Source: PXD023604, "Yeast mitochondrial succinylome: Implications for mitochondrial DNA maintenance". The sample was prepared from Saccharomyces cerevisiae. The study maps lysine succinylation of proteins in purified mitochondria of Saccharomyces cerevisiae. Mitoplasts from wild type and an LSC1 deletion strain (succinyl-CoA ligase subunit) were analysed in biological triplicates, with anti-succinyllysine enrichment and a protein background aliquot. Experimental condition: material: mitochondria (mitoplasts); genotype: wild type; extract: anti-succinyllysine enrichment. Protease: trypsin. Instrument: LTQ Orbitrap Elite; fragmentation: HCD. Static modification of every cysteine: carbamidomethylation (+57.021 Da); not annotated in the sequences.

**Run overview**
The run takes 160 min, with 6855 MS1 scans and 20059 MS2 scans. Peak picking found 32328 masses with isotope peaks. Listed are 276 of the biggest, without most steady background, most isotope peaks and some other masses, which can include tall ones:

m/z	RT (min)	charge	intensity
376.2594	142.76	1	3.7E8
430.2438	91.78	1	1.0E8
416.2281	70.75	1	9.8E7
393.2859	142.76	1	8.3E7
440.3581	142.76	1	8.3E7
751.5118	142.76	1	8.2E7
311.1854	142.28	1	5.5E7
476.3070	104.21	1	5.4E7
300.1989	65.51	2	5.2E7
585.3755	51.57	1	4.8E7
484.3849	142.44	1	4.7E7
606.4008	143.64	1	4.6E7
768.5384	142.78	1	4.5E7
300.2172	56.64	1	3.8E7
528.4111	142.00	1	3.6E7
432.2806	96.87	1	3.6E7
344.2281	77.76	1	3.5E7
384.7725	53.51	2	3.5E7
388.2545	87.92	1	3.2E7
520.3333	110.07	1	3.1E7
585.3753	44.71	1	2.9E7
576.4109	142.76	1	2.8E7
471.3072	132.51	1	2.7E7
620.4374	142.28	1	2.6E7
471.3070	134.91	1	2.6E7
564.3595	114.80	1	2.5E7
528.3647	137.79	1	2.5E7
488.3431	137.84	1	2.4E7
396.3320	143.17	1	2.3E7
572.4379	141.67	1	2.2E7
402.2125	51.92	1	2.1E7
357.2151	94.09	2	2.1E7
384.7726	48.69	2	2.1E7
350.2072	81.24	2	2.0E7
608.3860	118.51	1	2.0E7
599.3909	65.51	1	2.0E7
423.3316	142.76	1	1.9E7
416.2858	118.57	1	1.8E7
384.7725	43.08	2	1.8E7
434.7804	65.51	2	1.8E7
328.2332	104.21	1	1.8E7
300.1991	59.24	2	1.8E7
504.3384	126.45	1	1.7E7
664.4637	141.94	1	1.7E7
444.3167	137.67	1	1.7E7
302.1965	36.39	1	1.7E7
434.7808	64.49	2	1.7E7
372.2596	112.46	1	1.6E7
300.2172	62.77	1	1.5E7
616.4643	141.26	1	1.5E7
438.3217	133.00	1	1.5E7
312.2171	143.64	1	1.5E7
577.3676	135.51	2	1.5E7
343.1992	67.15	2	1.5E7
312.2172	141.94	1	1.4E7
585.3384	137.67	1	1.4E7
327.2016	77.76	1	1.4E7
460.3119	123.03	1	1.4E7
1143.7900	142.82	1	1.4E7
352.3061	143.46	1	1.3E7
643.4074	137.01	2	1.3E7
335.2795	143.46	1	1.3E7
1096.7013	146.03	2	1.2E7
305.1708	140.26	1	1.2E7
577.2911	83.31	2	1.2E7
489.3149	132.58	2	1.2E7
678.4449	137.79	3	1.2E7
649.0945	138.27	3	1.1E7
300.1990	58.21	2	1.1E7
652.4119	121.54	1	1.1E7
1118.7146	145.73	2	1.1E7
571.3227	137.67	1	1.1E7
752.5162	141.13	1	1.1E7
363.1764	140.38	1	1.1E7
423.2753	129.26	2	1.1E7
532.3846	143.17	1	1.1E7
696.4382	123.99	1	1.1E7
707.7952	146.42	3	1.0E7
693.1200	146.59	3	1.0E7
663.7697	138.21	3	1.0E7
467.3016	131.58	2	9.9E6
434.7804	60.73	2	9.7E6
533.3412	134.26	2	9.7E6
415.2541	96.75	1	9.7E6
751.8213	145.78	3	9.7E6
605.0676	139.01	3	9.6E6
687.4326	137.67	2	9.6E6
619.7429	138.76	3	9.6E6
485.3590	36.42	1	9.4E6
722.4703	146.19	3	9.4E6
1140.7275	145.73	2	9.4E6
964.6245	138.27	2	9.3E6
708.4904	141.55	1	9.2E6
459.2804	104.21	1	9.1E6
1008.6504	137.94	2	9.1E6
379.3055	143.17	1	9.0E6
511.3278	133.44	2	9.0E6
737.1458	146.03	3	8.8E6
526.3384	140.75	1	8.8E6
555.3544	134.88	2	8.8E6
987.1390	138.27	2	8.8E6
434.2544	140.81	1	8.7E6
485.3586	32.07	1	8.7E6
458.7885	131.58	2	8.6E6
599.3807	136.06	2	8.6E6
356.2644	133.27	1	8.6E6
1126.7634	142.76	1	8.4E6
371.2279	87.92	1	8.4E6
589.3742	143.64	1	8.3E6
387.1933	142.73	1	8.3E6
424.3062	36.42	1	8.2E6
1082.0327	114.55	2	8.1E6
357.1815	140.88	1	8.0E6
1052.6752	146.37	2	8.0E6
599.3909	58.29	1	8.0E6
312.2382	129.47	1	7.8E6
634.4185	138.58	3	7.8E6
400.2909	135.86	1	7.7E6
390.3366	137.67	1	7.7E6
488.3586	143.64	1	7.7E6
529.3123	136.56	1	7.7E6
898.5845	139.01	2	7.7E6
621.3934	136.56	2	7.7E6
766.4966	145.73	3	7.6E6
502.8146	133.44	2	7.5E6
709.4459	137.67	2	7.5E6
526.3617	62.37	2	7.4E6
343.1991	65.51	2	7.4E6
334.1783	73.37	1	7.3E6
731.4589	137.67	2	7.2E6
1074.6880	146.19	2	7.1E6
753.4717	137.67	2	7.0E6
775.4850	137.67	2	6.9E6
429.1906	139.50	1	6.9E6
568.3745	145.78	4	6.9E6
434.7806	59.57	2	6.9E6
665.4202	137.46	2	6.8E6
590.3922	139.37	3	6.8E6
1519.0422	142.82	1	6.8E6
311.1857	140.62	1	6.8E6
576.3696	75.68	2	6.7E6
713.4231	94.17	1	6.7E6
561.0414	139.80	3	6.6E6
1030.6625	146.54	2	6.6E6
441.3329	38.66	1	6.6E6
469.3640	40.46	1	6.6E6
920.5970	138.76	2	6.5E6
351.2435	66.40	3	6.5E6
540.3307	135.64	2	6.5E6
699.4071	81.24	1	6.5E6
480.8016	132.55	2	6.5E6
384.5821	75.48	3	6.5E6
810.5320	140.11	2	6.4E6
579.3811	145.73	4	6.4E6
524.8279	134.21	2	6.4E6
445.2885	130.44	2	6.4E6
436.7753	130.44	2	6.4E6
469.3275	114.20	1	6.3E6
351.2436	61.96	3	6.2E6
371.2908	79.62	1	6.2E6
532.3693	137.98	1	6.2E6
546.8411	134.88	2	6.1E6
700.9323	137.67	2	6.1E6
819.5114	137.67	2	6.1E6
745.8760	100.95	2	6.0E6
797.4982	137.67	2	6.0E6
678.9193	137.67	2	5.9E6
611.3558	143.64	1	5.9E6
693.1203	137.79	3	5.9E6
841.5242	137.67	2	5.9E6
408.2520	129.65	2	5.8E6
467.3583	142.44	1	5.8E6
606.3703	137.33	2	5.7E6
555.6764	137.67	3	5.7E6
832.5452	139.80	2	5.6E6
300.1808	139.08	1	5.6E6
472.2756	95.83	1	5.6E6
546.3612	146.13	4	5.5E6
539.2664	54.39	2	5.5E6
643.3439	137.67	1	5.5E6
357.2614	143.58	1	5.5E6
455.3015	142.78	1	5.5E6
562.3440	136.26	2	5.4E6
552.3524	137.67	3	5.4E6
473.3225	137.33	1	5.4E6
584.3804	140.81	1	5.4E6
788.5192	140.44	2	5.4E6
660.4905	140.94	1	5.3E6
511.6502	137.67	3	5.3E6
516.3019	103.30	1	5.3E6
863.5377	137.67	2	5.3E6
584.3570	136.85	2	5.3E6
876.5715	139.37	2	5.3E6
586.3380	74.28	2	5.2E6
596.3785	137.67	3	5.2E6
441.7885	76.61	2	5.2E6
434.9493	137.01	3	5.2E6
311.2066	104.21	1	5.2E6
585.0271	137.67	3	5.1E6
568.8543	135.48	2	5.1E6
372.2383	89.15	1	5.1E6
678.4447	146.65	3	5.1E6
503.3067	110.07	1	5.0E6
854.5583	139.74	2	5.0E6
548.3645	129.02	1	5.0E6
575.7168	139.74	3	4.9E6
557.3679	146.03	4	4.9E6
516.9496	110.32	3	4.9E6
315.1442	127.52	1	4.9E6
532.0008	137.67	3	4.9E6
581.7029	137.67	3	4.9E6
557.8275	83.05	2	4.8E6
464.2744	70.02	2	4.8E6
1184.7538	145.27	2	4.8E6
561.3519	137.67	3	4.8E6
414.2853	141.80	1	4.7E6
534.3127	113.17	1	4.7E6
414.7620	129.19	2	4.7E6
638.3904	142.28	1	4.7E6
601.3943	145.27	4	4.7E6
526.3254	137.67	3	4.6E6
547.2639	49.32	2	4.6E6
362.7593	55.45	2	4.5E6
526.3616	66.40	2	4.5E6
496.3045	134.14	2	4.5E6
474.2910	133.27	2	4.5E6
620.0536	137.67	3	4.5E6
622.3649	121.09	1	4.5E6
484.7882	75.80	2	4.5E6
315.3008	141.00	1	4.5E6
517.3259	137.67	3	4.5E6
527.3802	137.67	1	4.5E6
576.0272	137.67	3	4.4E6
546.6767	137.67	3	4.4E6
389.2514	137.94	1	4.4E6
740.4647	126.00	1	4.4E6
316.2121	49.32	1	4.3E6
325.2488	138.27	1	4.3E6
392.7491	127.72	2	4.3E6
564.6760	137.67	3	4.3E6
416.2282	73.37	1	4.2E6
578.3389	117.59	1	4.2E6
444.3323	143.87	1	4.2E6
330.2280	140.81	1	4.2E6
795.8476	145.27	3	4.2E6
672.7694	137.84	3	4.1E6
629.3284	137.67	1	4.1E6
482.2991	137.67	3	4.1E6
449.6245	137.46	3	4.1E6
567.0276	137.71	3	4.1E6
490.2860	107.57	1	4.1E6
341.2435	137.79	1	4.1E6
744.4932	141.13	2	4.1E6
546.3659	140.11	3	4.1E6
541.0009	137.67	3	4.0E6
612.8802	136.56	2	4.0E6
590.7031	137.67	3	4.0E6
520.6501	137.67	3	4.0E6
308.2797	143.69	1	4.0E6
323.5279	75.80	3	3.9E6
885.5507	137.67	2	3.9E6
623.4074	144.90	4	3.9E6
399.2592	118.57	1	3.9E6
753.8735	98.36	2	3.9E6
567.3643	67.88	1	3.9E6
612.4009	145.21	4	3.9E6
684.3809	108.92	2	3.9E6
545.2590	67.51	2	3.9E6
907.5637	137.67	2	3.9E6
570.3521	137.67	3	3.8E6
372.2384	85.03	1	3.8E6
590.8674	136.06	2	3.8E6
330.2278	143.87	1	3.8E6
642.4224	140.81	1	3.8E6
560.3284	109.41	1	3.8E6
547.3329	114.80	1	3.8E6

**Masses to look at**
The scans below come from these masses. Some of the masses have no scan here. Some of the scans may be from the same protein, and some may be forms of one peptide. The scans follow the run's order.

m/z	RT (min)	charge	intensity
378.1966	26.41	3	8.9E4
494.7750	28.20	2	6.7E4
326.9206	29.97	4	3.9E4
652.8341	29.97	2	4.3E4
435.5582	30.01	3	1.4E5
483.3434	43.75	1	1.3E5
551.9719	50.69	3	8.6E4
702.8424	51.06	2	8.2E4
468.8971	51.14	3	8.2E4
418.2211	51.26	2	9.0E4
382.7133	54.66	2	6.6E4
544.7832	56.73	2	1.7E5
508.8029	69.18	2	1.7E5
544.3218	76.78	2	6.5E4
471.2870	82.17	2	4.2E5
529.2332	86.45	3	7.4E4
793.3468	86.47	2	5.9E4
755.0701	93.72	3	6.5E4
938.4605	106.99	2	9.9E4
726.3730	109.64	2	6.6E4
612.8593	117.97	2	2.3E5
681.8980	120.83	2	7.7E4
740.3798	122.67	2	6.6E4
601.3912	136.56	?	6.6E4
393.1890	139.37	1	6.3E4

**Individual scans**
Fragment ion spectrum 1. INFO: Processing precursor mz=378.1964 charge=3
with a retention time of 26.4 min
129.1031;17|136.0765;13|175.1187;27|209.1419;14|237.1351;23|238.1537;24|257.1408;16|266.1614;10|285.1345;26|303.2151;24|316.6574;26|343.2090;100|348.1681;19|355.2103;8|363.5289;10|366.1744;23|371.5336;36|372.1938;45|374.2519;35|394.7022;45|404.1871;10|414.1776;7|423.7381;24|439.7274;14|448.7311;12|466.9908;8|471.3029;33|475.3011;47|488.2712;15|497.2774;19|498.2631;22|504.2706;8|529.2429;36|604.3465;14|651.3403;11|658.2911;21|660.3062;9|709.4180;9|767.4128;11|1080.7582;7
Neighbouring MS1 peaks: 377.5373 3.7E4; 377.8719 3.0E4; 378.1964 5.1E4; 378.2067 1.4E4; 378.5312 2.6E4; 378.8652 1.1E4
Marked peaks:
mz,ion
175.1187,y1 +R
303.2151,y2 +K
374.2519,y3 +A
475.3011,y4 +T
238.1537,y4 2+
604.3465,y5 +E
767.4128,y6 +Y
448.7311,y7 2+ +E
498.2631,y8 2+ +V
237.1351,b2 +HV
366.1744,b3 +E
529.2429,b4 +Y
658.2911,b5 +E
439.7274,y7-H2O 2+
348.1681,b3-H2O
209.1419,a2
372.1938,p-H2O 3+
136.0765,immonium Y
Best match: HVEYETAKR
Reliability: high, 99%

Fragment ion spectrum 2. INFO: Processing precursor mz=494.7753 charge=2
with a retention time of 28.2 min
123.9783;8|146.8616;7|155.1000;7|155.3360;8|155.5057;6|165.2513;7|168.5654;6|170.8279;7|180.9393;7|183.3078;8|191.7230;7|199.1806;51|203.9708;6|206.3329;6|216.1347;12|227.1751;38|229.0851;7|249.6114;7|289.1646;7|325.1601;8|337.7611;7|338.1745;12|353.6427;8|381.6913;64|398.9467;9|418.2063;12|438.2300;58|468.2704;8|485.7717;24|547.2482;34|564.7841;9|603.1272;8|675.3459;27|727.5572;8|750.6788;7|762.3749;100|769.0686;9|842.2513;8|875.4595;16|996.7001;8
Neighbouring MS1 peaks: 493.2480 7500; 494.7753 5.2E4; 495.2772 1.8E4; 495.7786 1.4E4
Marked peaks:
mz,ion
289.1646,y3 +GGR
418.2063,y4 +E
547.2482,y5 +E
675.3459,y6 +K
338.1745,y6 2+
762.3749,y7 +S
381.6913,y7 2+
875.4595,y8 +L
438.2300,y8 2+
227.1751,b2 +IL
199.1806,a2
485.7717,p-H2O 2+
216.1347,SK internal
Best match: ILSKEEGGR
Reliability: high, 99%

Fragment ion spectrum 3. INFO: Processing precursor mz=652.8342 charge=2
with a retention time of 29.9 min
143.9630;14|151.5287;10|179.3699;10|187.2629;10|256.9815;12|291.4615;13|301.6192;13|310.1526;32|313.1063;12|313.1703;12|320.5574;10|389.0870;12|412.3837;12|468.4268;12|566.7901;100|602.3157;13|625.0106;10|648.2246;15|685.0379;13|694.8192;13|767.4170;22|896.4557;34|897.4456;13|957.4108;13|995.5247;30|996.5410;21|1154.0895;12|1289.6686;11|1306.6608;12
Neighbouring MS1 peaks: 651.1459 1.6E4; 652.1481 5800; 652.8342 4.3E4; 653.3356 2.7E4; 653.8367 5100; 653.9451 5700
Marked peaks:
mz,ion
767.4170,y6
896.4557,y7 +E
995.5247,y8 +V
566.7901,y9 2+ +H
602.3157,y10 2+ +A
310.1526,b3 +TAH
Best match: TAHVEYETAKR
Reliability: high, 99%

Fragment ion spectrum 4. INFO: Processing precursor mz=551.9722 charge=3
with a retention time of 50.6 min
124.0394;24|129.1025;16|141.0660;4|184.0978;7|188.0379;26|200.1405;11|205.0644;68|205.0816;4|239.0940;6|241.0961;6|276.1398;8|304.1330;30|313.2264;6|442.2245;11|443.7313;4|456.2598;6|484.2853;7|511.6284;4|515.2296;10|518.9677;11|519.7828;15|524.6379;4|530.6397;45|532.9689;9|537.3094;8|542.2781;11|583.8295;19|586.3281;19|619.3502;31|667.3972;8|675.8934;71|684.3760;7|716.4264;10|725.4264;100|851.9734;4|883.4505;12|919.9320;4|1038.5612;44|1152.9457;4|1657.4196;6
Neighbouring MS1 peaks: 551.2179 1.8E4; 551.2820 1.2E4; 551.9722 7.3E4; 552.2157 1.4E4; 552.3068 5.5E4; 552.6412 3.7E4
Marked peaks:
mz,ion
456.2598,y4
684.3760,y5 +K[+100.0160]
1038.5612,y9
519.7828,y9 2+
583.8295,y10 2+ +K
619.3502,y11 2+ +A
675.8934,y12 2+ +L
725.4264,y13 2+ +V
532.9689,y14 3+ +M[+15.9949]
205.0644,b2 +GM[+15.9949]
304.1330,b3 +V
129.1025,y1-H2O
716.4264,y13-H2O 2+
141.0660,b2-CH4SO
276.1398,a3
530.6397,p-CH4SO 3+
200.1405,AK internal
313.2264,LAK internal
Best match: GM[+15.9949]VLAKPGTVK[+100.0160]AHTK
Reliability: fairly high, 90%
Close rivals: GM[+15.9949]VLAKPGTVKAHTK[+100.0160] (very low, 5%)
Positional isomers that this scan does not fully resolve.

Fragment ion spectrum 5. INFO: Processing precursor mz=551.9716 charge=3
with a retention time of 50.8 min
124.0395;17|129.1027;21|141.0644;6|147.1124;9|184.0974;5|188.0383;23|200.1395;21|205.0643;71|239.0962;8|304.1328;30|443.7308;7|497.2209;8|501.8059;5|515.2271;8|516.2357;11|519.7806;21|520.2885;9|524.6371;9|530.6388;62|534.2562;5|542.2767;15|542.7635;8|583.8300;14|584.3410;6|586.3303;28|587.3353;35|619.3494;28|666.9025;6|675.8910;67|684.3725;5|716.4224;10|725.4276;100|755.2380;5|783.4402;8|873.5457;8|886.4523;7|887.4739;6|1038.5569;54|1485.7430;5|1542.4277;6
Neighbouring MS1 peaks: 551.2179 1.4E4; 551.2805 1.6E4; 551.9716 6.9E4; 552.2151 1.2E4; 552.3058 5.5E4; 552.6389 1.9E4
Same precursor as scan 4 and at about the same time. The peaks in common include scan 4's b3, y5, y9, y9 2+, y10 2+, y11 2+, y12 2+ and y13 2+.
Marked peaks:
mz,ion
147.1124,y1 +K
684.3725,y5
783.4402,y6 +V
1038.5569,y9 +PGT
519.7806,y9 2+
583.8300,y10 2+ +K
619.3494,y11 2+ +A
675.8910,y12 2+ +L
725.4276,y13 2+ +V
205.0643,b2 +GM[+15.9949]
304.1328,b3 +V
129.1027,y1-H2O
716.4224,y13-H2O 2+
141.0644,b2-CH4SO
530.6388,p-CH4SO 3+
200.1395,AK internal
Best match: GM[+15.9949]VLAKPGTVK[+100.0160]AHTK
Reliability: fairly high, 90%
Close rivals: GM[+15.9949]VLAKPGTVKAHTK[+100.0160] (very low, 5%)
Positional isomers that this scan does not fully resolve.

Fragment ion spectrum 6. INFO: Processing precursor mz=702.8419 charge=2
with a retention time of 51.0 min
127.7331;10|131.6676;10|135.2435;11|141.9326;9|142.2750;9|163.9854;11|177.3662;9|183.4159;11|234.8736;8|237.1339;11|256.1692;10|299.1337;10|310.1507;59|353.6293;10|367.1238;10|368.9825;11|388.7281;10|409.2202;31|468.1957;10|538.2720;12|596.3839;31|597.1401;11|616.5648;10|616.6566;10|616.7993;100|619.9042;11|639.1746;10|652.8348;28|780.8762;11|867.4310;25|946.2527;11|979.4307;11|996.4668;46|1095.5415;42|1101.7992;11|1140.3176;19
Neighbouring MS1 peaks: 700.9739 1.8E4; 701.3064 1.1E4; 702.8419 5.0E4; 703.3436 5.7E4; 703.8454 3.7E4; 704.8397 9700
Marked peaks:
mz,ion
867.4310,y6
996.4668,y7 +E
1095.5415,y8 +V
616.7993,y9 2+ +H
310.1507,b3 +TAH
409.2202,b4 +V
538.2720,b5 +E
979.4307,y7-NH3
237.1339,HV internal
Best match: TAHVEYETAK[+100.0160]R
Reliability: low, 40%
Close rivals: something unlisted (low, 60%)

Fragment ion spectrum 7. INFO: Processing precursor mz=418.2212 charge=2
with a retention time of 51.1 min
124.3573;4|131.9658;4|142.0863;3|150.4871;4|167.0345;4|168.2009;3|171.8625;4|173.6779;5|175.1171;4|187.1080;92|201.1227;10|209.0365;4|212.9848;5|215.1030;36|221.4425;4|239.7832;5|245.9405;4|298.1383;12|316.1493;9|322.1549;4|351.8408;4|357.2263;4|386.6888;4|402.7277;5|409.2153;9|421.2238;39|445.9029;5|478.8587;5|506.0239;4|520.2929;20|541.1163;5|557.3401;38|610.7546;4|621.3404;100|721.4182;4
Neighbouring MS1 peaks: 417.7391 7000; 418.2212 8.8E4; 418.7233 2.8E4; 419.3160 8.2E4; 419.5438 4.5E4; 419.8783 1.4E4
Marked peaks:
mz,ion
175.1171,y1 +R
322.1549,y2 +M[+15.9949]
421.2238,y3 +V
520.2929,y4 +V
621.3404,y5 +T
215.1030,b2 +DV
316.1493,b3 +T
357.2263,y3-CH4SO
557.3401,y5-CH4SO
298.1383,b3-H2O
187.1080,a2
409.2153,p-H2O 2+
201.1227,VT internal
Best match: DVTVVM[+15.9949]R
Reliability: high, 99%

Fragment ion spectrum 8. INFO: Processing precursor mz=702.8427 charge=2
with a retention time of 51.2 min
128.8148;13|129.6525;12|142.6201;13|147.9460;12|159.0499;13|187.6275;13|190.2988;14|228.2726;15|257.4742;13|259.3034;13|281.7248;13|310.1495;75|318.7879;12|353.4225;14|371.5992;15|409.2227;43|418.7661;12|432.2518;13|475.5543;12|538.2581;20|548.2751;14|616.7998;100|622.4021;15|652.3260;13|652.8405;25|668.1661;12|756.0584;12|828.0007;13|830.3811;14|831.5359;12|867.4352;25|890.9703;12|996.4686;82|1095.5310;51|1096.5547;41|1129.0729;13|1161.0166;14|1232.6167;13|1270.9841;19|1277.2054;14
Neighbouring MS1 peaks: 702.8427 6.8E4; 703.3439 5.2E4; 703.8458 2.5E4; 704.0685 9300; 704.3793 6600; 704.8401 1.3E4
Relative to scan 3, the neutral mass is about 100.02 Da heavier. Shared peaks include scan 3's b3. Moved by the same mass, divided by the ion's charge: scan 3's y6 to 867.4352, y7 to 996.4686, y8 to 1095.5310, y9 2+ to 616.7998, y10 2+ to 652.3260.
Marked peaks:
mz,ion
867.4352,y6
996.4686,y7 +E
1095.5310,y8 +V
548.2751,y8 2+
1232.6167,y9 +H
616.7998,y9 2+
652.3260,y10 2+ +A
310.1495,b3 +TAH
409.2227,b4 +V
538.2581,b5 +E
830.3811,b7 +YE
Best match: TAHVEYETAK[+100.0160]R
Reliability: fairly high, 90%

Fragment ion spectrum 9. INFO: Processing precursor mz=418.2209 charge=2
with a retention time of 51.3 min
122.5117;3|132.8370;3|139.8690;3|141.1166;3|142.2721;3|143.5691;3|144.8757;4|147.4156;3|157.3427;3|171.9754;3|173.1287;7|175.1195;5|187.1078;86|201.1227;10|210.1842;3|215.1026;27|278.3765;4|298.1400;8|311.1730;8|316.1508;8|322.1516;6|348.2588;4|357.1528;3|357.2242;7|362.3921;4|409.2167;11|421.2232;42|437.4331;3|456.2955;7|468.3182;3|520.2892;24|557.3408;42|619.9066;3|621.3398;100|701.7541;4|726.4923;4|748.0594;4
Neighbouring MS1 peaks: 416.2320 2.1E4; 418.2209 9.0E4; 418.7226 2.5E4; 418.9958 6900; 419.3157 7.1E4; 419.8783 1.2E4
Same precursor as scan 7 and at about the same time. The peaks in common include that scan's b2, b3, y1, y2, y3, y4 and y5.
Marked peaks:
mz,ion
175.1195,y1 +R
322.1516,y2 +M[+15.9949]
421.2232,y3 +V
520.2892,y4 +V
621.3398,y5 +T
311.1730,y5 2+
215.1026,b2 +DV
316.1508,b3 +T
357.2242,y3-CH4SO
456.2955,y4-CH4SO
557.3408,y5-CH4SO
298.1400,b3-H2O
187.1078,a2
409.2167,p-H2O 2+
173.1287,VT-CO internal
201.1227,VT internal
Best match: DVTVVM[+15.9949]R
Reliability: high, 99%

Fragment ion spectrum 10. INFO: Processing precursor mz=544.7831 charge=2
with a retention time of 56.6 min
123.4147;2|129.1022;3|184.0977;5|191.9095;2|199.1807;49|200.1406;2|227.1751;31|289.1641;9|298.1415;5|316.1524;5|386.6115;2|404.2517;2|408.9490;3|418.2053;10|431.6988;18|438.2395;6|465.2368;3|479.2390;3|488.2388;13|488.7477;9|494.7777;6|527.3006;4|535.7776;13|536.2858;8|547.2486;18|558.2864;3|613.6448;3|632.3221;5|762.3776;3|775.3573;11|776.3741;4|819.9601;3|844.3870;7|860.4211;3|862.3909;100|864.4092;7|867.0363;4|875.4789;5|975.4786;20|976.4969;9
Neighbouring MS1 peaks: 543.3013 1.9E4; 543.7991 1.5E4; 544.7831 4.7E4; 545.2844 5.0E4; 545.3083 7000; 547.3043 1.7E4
Against scan 2, this peptide measures about 100.02 Da heavier. Recurring here: scan 2's b2, y3, y4 and y5. Shifted by that mass, divided by the ion's charge: scan 2's y6 to 775.3573, y7 to 862.3909, y7 2+ to 431.6988, y8 to 975.4786, y8 2+ to 488.2388.
Marked peaks:
mz,ion
289.1641,y3 +GGR
418.2053,y4 +E
547.2486,y5 +E
775.3573,y6 +K[+100.0160]
862.3909,y7 +S
431.6988,y7 2+
975.4786,y8 +L
488.2388,y8 2+
227.1751,b2 +IL
844.3870,y7-H2O
479.2390,y8-H2O 2+
199.1807,a2
535.7776,p-H2O 2+
298.1415,SK[+100.0160]-H2O internal
316.1524,SK[+100.0160] internal
Best match: ILSK[+100.0160]EEGGR
Reliability: fairly high, 90%

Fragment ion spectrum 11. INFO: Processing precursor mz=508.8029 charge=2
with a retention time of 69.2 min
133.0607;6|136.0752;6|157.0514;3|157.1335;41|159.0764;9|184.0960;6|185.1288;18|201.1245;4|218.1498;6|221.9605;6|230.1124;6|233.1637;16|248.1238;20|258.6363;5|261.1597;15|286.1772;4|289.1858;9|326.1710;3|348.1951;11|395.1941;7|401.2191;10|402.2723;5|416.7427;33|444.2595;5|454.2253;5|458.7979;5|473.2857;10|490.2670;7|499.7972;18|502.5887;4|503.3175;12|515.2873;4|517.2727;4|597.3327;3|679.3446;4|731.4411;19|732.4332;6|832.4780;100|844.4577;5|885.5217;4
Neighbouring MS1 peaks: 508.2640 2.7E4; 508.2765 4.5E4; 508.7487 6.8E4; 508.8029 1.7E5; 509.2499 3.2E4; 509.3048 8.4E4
Marked peaks:
mz,ion
218.1498,y2 +AK
289.1858,y3 +A
402.2723,y4 +L
503.3175,y5 +T
832.4780,y7 +TK[+100.0160]
416.7427,y7 2+
473.2857,y8 2+ +I
185.1288,b2 +AI
286.1772,b3 +T
201.1245,y2-NH3
157.1335,a2
499.7972,p-H2O 2+
Best match: AITK[+100.0160]TLAAK
Reliability: fairly high, 90%

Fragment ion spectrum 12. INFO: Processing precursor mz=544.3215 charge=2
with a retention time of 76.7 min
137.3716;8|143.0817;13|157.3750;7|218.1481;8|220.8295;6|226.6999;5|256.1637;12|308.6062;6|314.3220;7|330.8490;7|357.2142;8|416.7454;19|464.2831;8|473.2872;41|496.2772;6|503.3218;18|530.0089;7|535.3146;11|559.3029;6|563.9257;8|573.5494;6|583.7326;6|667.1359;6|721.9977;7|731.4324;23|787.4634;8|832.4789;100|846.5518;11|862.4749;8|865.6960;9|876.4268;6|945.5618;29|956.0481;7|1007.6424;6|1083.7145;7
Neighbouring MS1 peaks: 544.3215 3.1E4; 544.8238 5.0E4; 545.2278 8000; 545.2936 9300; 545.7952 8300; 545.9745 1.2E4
Compared with scan 11, this peptide measures about 71.04 Da heavier. Recurring here: scan 11's y2, y5, y7, y7 2+ and y8 2+. Shifted by that mass: scan 11's b2 to 256.1637 (b3 here), b3 to 357.2142 (b4 here).
Marked peaks:
mz,ion
218.1481,y2 +AK
503.3218,y5 +TLA
731.4324,y6 +K[+100.0160]
832.4789,y7 +T
416.7454,y7 2+
945.5618,y8 +I
473.2872,y8 2+
143.0817,b2 +AA
256.1637,b3 +I
357.2142,b4 +T
464.2831,y8-H2O 2+
535.3146,p-H2O 2+
Best match: AAITK[+100.0160]TLAAK
Reliability: fairly high, 90%

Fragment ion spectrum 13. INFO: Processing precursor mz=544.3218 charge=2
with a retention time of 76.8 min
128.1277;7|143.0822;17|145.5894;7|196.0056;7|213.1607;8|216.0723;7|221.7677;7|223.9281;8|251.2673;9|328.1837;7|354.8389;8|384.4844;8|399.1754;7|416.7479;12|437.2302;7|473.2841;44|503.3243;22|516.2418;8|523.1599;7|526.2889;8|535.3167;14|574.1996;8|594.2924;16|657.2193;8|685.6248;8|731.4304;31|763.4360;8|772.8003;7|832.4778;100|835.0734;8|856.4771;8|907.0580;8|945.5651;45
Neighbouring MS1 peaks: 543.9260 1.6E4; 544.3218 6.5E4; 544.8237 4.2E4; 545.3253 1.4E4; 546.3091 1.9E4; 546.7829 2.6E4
Marked peaks:
mz,ion
503.3243,y5
731.4304,y6 +K[+100.0160]
832.4778,y7 +T
416.7479,y7 2+
945.5651,y8 +I
473.2841,y8 2+
143.0822,b2 +AA
535.3167,p-H2O 2+
Best match: AAITK[+100.0160]TLAAK
Reliability: very low, 35%
Close rivals: something unlisted (medium, 65%)

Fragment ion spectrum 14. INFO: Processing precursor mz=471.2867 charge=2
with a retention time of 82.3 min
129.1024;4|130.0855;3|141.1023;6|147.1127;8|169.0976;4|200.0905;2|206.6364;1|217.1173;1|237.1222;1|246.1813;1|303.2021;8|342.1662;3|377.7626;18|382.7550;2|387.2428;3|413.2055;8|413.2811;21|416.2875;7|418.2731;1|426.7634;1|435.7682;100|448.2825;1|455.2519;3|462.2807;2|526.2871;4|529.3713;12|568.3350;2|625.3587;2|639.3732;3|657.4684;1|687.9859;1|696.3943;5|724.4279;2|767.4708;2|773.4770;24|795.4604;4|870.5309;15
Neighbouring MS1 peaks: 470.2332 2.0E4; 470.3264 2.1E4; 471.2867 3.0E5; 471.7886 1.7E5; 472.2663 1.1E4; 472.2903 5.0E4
Marked peaks:
mz,ion
147.1127,y1 +K
773.4770,y6
387.2428,y6 2+
870.5309,y7 +P
435.7682,y7 2+
169.0976,b2 +AP
724.4279,b6
795.4604,b7 +A
129.1024,y1-H2O
130.0855,y1-NH3
426.7634,y7-H2O 2+
141.1023,a2
767.4708,a7
462.2807,p-H2O 2+
Best match: APLTK[+100.0160]LAK
Reliability: fairly high, 90%

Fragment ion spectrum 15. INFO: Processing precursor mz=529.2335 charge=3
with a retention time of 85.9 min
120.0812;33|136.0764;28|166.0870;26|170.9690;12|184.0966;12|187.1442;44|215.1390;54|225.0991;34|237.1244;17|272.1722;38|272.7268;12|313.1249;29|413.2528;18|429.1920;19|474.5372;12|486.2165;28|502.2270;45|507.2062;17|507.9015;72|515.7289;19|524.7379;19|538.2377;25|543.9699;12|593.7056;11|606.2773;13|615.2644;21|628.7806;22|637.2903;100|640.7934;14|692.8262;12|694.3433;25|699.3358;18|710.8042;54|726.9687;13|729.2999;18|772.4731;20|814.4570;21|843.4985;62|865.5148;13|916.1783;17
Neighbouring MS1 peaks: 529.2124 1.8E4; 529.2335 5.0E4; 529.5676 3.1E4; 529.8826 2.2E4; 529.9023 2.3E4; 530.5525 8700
Marked peaks:
mz,ion
166.0870,y1 +F
313.1249,y2 +M[+15.9949]
538.2377,y4 +PQ
694.3433,y5 +R
225.0991,b2 +HS
429.1920,b4 +GF
486.2165,b5 +G
615.2644,b6 +E
729.2999,b7 +N
524.7379,b9 2+ +YR
637.2903,b11 2+ +PQ
710.8042,b12 2+ +M[+15.9949]
515.7289,b9-H2O 2+
628.7806,b11-NH3 2+
507.9015,p-CH4SO 3+
120.0812,immonium F
136.0764,immonium Y
Best match: HSGFGENYRPQM[+15.9949]F
Reliability: high, 99%

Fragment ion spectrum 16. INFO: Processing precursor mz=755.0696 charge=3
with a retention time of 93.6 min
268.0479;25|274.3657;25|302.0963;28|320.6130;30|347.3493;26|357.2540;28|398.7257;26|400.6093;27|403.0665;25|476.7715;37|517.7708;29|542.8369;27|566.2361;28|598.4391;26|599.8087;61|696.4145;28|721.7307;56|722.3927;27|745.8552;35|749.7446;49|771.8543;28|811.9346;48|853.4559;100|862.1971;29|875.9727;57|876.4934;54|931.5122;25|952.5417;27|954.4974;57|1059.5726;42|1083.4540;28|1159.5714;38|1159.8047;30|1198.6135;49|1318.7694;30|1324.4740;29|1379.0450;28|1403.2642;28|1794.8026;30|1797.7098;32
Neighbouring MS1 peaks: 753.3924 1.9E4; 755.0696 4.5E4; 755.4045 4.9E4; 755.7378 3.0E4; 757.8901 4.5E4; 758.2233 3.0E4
Marked peaks:
mz,ion
357.2540,y3 +PLK
398.7257,y7 2+
853.4559,y8 +G
952.5417,y9 +V
476.7715,y9 2+
811.9346,y15 2+
875.9727,y16 2+ +K
1198.6135,b10
599.8087,b10 2+
Best match: GNLK[+100.0160]KGEELEIVGHNSTPLK
Reliability: medium, 75%
Close rivals: GNLKK[+100.0160]GEELEIVGHNSTPLK (very low, 10%)
Positional isomers that this scan does not fully resolve.

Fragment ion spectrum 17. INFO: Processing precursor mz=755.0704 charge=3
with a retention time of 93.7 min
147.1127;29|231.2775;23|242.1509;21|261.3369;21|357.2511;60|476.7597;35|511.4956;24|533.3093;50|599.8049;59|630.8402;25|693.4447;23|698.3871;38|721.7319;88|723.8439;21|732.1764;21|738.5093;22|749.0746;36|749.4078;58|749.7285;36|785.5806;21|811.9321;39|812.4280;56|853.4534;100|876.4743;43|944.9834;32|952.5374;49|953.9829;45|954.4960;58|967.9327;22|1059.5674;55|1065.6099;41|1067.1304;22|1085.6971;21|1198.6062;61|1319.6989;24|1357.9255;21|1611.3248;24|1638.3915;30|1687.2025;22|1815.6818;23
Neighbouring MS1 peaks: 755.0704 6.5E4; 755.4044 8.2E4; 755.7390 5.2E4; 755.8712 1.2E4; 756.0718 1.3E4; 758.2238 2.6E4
Marked peaks:
mz,ion
147.1127,y1 +K
357.2511,y3 +PL
853.4534,y8
952.5374,y9 +V
476.7597,y9 2+
1065.6099,y10 +I
533.3093,y10 2+
811.9321,y15 2+
698.3871,b6
1198.6062,b10
599.8049,b10 2+
953.9829,b17 2+
944.9834,b17-H2O 2+
749.0746,p-H2O 3+
749.4078,p-NH3 3+
812.4280,y15 2+ isotope
Best match: GNLKK[+100.0160]GEELEIVGHNSTPLK
Reliability: medium, 65%
Close rivals: GNLK[+100.0160]KGEELEIVGHNSTPLK (very low, 25%)
Positional isomers that this scan does not fully resolve.

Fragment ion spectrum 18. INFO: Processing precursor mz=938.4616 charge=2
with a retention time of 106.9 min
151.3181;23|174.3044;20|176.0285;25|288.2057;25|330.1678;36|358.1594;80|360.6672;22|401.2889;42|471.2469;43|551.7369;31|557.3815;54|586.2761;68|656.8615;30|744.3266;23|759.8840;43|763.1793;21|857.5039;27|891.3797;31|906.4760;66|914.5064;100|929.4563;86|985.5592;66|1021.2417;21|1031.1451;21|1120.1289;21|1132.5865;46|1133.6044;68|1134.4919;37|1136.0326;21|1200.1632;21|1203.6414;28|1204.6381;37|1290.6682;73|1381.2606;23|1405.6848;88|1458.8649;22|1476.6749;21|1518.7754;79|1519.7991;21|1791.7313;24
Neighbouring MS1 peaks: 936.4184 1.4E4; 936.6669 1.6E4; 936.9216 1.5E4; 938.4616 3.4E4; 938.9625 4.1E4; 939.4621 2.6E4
Marked peaks:
mz,ion
288.2057,y2 +LR
401.2889,y3 +L
557.3815,y5 +GV
857.5039,y8 +DNA
914.5064,y9 +G
985.5592,y10 +A
1132.5865,y11 +M[+15.9949]
1203.6414,y12 +A
1290.6682,y13 +S
1405.6848,y14 +D
1518.7754,y15 +L
759.8840,y15 2+
358.1594,b2 +K[+100.0160]E
471.2469,b3 +L
586.2761,b4 +D
891.3797,b7 +SAM[+15.9949]
1134.4919,b10 +AGD
330.1678,a2
929.4563,p-H2O 2+
1204.6381,y12 isotope
Best match: K[+100.0160]ELDSAM[+15.9949]AGDNAGVLLR
Reliability: high, 99%

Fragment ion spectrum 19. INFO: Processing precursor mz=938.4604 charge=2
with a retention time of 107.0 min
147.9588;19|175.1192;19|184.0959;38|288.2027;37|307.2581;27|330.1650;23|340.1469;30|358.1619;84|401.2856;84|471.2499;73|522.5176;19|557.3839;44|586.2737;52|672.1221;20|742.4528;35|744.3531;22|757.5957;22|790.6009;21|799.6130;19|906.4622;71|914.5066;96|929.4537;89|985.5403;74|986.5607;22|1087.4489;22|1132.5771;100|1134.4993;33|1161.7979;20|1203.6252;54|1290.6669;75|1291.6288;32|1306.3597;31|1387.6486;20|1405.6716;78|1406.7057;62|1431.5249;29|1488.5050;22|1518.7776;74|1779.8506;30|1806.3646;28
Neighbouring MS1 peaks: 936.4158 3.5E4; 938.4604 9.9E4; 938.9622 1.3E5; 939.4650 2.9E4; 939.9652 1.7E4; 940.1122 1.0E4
Same precursor as scan 18 and at about the same time. Recurring here: that scan's y5, y9, y10, y11, y12, y13, y14 and y15.
Marked peaks:
mz,ion
175.1192,y1 +R
288.2027,y2 +L
401.2856,y3 +L
557.3839,y5 +GV
742.4528,y7 +NA
914.5066,y9 +GD
985.5403,y10 +A
1132.5771,y11 +M[+15.9949]
1203.6252,y12 +A
1290.6669,y13 +S
1405.6716,y14 +D
1518.7776,y15 +L
358.1619,b2 +K[+100.0160]E
471.2499,b3 +L
586.2737,b4 +D
744.3531,b6 +SA
1387.6486,y14-H2O
340.1469,b2-H2O
330.1650,a2
906.4622,p-CH4SO 2+
929.4537,p-H2O 2+
Best match: K[+100.0160]ELDSAM[+15.9949]AGDNAGVLLR
Reliability: high, 99%

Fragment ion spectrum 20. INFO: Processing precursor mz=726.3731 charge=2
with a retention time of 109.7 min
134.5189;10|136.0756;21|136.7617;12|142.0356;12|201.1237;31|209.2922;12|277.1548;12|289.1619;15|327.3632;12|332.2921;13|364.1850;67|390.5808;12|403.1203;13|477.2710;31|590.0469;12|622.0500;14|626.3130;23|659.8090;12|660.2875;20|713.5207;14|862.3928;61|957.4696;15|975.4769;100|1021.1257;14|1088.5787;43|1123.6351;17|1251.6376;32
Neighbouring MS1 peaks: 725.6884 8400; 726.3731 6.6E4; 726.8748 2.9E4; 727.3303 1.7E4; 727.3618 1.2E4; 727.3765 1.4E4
Marked peaks:
mz,ion
289.1619,y3 +GGR
862.3928,y7
975.4769,y8 +L
1251.6376,y10 +YI
626.3130,y10 2+
201.1237,b2 +SL
364.1850,b3 +Y
477.2710,b4 +I
957.4696,y8-H2O
277.1548,LY internal
136.0756,immonium Y
Best match: SLYILSK[+100.0160]EEGGR
Reliability: low, 40%
Close rivals: something unlisted (low, 60%)

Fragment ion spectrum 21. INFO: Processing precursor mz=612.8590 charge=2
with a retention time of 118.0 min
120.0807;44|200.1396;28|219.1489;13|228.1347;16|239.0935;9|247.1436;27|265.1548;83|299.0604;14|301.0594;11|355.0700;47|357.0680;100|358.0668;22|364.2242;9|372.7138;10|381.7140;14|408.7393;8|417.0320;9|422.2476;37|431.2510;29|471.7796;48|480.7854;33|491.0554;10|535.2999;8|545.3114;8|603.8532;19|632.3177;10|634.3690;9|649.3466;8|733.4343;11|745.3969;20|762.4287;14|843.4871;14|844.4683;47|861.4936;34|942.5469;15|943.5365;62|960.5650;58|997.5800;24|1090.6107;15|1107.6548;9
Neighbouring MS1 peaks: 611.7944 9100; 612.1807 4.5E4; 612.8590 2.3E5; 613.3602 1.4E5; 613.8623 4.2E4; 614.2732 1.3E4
Marked peaks:
mz,ion
265.1548,y2 +FV
364.2242,y3 +V
997.5800,y9
228.1347,b2 +QV
649.3466,b6
762.4287,b7 +I
381.7140,b7 2+
861.4936,b8 +V
431.2510,b8 2+
960.5650,b9 +V
480.7854,b9 2+
247.1436,y2-H2O
632.3177,b6-NH3
745.3969,b7-NH3
372.7138,b7-H2O 2+
843.4871,b8-H2O
844.4683,b8-NH3
422.2476,b8-H2O 2+
942.5469,b9-H2O
943.5365,b9-NH3
471.7796,b9-H2O 2+
1090.6107,b10-NH3
545.3114,b10-H2O 2+
200.1396,a2
603.8532,p-H2O 2+
120.0807,immonium F
Best match: QVGVQHIVVFV
Reliability: high, 99%

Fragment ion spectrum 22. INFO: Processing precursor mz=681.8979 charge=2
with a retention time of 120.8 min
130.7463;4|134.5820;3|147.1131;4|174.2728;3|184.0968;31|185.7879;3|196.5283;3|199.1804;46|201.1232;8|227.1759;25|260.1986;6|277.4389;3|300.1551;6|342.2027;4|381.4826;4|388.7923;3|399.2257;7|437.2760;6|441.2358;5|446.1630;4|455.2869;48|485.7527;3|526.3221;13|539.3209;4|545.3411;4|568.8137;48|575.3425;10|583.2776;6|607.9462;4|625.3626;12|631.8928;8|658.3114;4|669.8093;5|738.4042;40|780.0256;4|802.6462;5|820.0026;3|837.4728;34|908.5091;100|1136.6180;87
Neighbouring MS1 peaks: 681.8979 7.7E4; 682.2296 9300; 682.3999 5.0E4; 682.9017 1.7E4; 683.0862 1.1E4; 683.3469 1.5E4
Marked peaks:
mz,ion
147.1131,y1 +K
260.1986,y2 +L
575.3425,y5 +SDL
738.4042,y6 +Y
837.4728,y7 +V
908.5091,y8 +A
1136.6180,y9 +K[+100.0160]
568.8137,y9 2+
625.3626,y10 2+ +I
227.1759,b2 +LI
455.2869,b3 +K[+100.0160]
526.3221,b4 +A
437.2760,b3-H2O
199.1804,a2
300.1551,K[+100.0160]A internal
342.2027,IK[+100.0160] internal
399.2257,K[+100.0160]AV internal
Best match: LIK[+100.0160]AVYSDLLK
Reliability: high, 99%

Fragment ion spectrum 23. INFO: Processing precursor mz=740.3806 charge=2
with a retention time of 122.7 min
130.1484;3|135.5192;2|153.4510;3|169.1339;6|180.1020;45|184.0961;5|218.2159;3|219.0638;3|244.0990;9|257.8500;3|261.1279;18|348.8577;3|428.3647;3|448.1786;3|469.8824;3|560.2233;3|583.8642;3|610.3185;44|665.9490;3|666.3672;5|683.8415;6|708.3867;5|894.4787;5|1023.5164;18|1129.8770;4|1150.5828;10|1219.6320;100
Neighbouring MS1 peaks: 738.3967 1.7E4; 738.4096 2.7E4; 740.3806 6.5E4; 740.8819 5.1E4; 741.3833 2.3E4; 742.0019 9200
Marked peaks:
mz,ion
666.3672,y6
894.4787,y8 +DI
1023.5164,y9 +E
1219.6320,y11 +PV
610.3185,y11 2+
683.8415,y12 2+ +M[+15.9949]
261.1279,b2 +LM[+15.9949]
708.3867,p-CH4SO 2+
Best match: LM[+15.9949]PVEDIFSISGR
Reliability: fairly high, 85%
Close rivals: something unlisted (very low, 15%)

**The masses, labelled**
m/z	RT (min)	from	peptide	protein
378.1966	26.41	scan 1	HVEYETAKR	TUF1
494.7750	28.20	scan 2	ILSKEEGGR	TUF1
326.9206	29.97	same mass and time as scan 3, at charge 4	TAHVEYETAKR	TUF1
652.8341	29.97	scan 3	TAHVEYETAKR	TUF1
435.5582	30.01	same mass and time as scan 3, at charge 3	TAHVEYETAKR	TUF1
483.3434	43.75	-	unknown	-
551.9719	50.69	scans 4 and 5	GM[+15.9949]VLAKPGTVK[+100.0160]AHTK (site uncertain)	TUF1
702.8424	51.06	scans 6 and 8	TAHVEYETAK[+100.0160]R	TUF1
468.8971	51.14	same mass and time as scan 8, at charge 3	TAHVEYETAK[+100.0160]R	TUF1
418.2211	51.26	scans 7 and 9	DVTVVM[+15.9949]R	TUF1
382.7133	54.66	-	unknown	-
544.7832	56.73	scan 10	ILSK[+100.0160]EEGGR	TUF1
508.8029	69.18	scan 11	AITK[+100.0160]TLAAK	TUF1
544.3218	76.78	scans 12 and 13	AAITK[+100.0160]TLAAK	TUF1
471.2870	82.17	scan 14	APLTK[+100.0160]LAK	FAA1
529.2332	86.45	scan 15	HSGFGENYRPQM[+15.9949]F	TUF1
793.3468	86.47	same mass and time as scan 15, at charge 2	HSGFGENYRPQM[+15.9949]F	TUF1
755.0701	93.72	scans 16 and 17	GNLK[+100.0160]KGEELEIVGHNSTPLK (site uncertain)	TUF1
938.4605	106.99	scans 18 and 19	K[+100.0160]ELDSAM[+15.9949]AGDNAGVLLR	TUF1
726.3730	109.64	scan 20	SLYILSK[+100.0160]EEGGR (only a guess)	TUF1, if the peptide is right
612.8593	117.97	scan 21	QVGVQHIVVFV	TUF1
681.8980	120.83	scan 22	LIK[+100.0160]AVYSDLLK	FAA1
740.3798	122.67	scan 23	LM[+15.9949]PVEDIFSISGR	TUF1
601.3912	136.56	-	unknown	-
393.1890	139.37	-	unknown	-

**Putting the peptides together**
- Scans 1, 2, 3, 4, 5, 7, 8, 9, 10, 11, 12, 15, 16, 17, 18, 19, 21 and 23: 12 peptides of Elongation factor Tu, mitochondrial (TUF1, P02992). These scans cover residues 66-75, 101-111, 161-171, 250-262, 273-292, 303-319, 329-343, 350-371 and 376-382 of its 437 residues. Scans 6, 13 and 20 may belong here too.
- Scans 14 and 22: 2 peptides of Long-chain-fatty-acid--CoA ligase 1 (FAA1, P30624). These scans cover residues 604-611 and 634-644 of its 700 residues.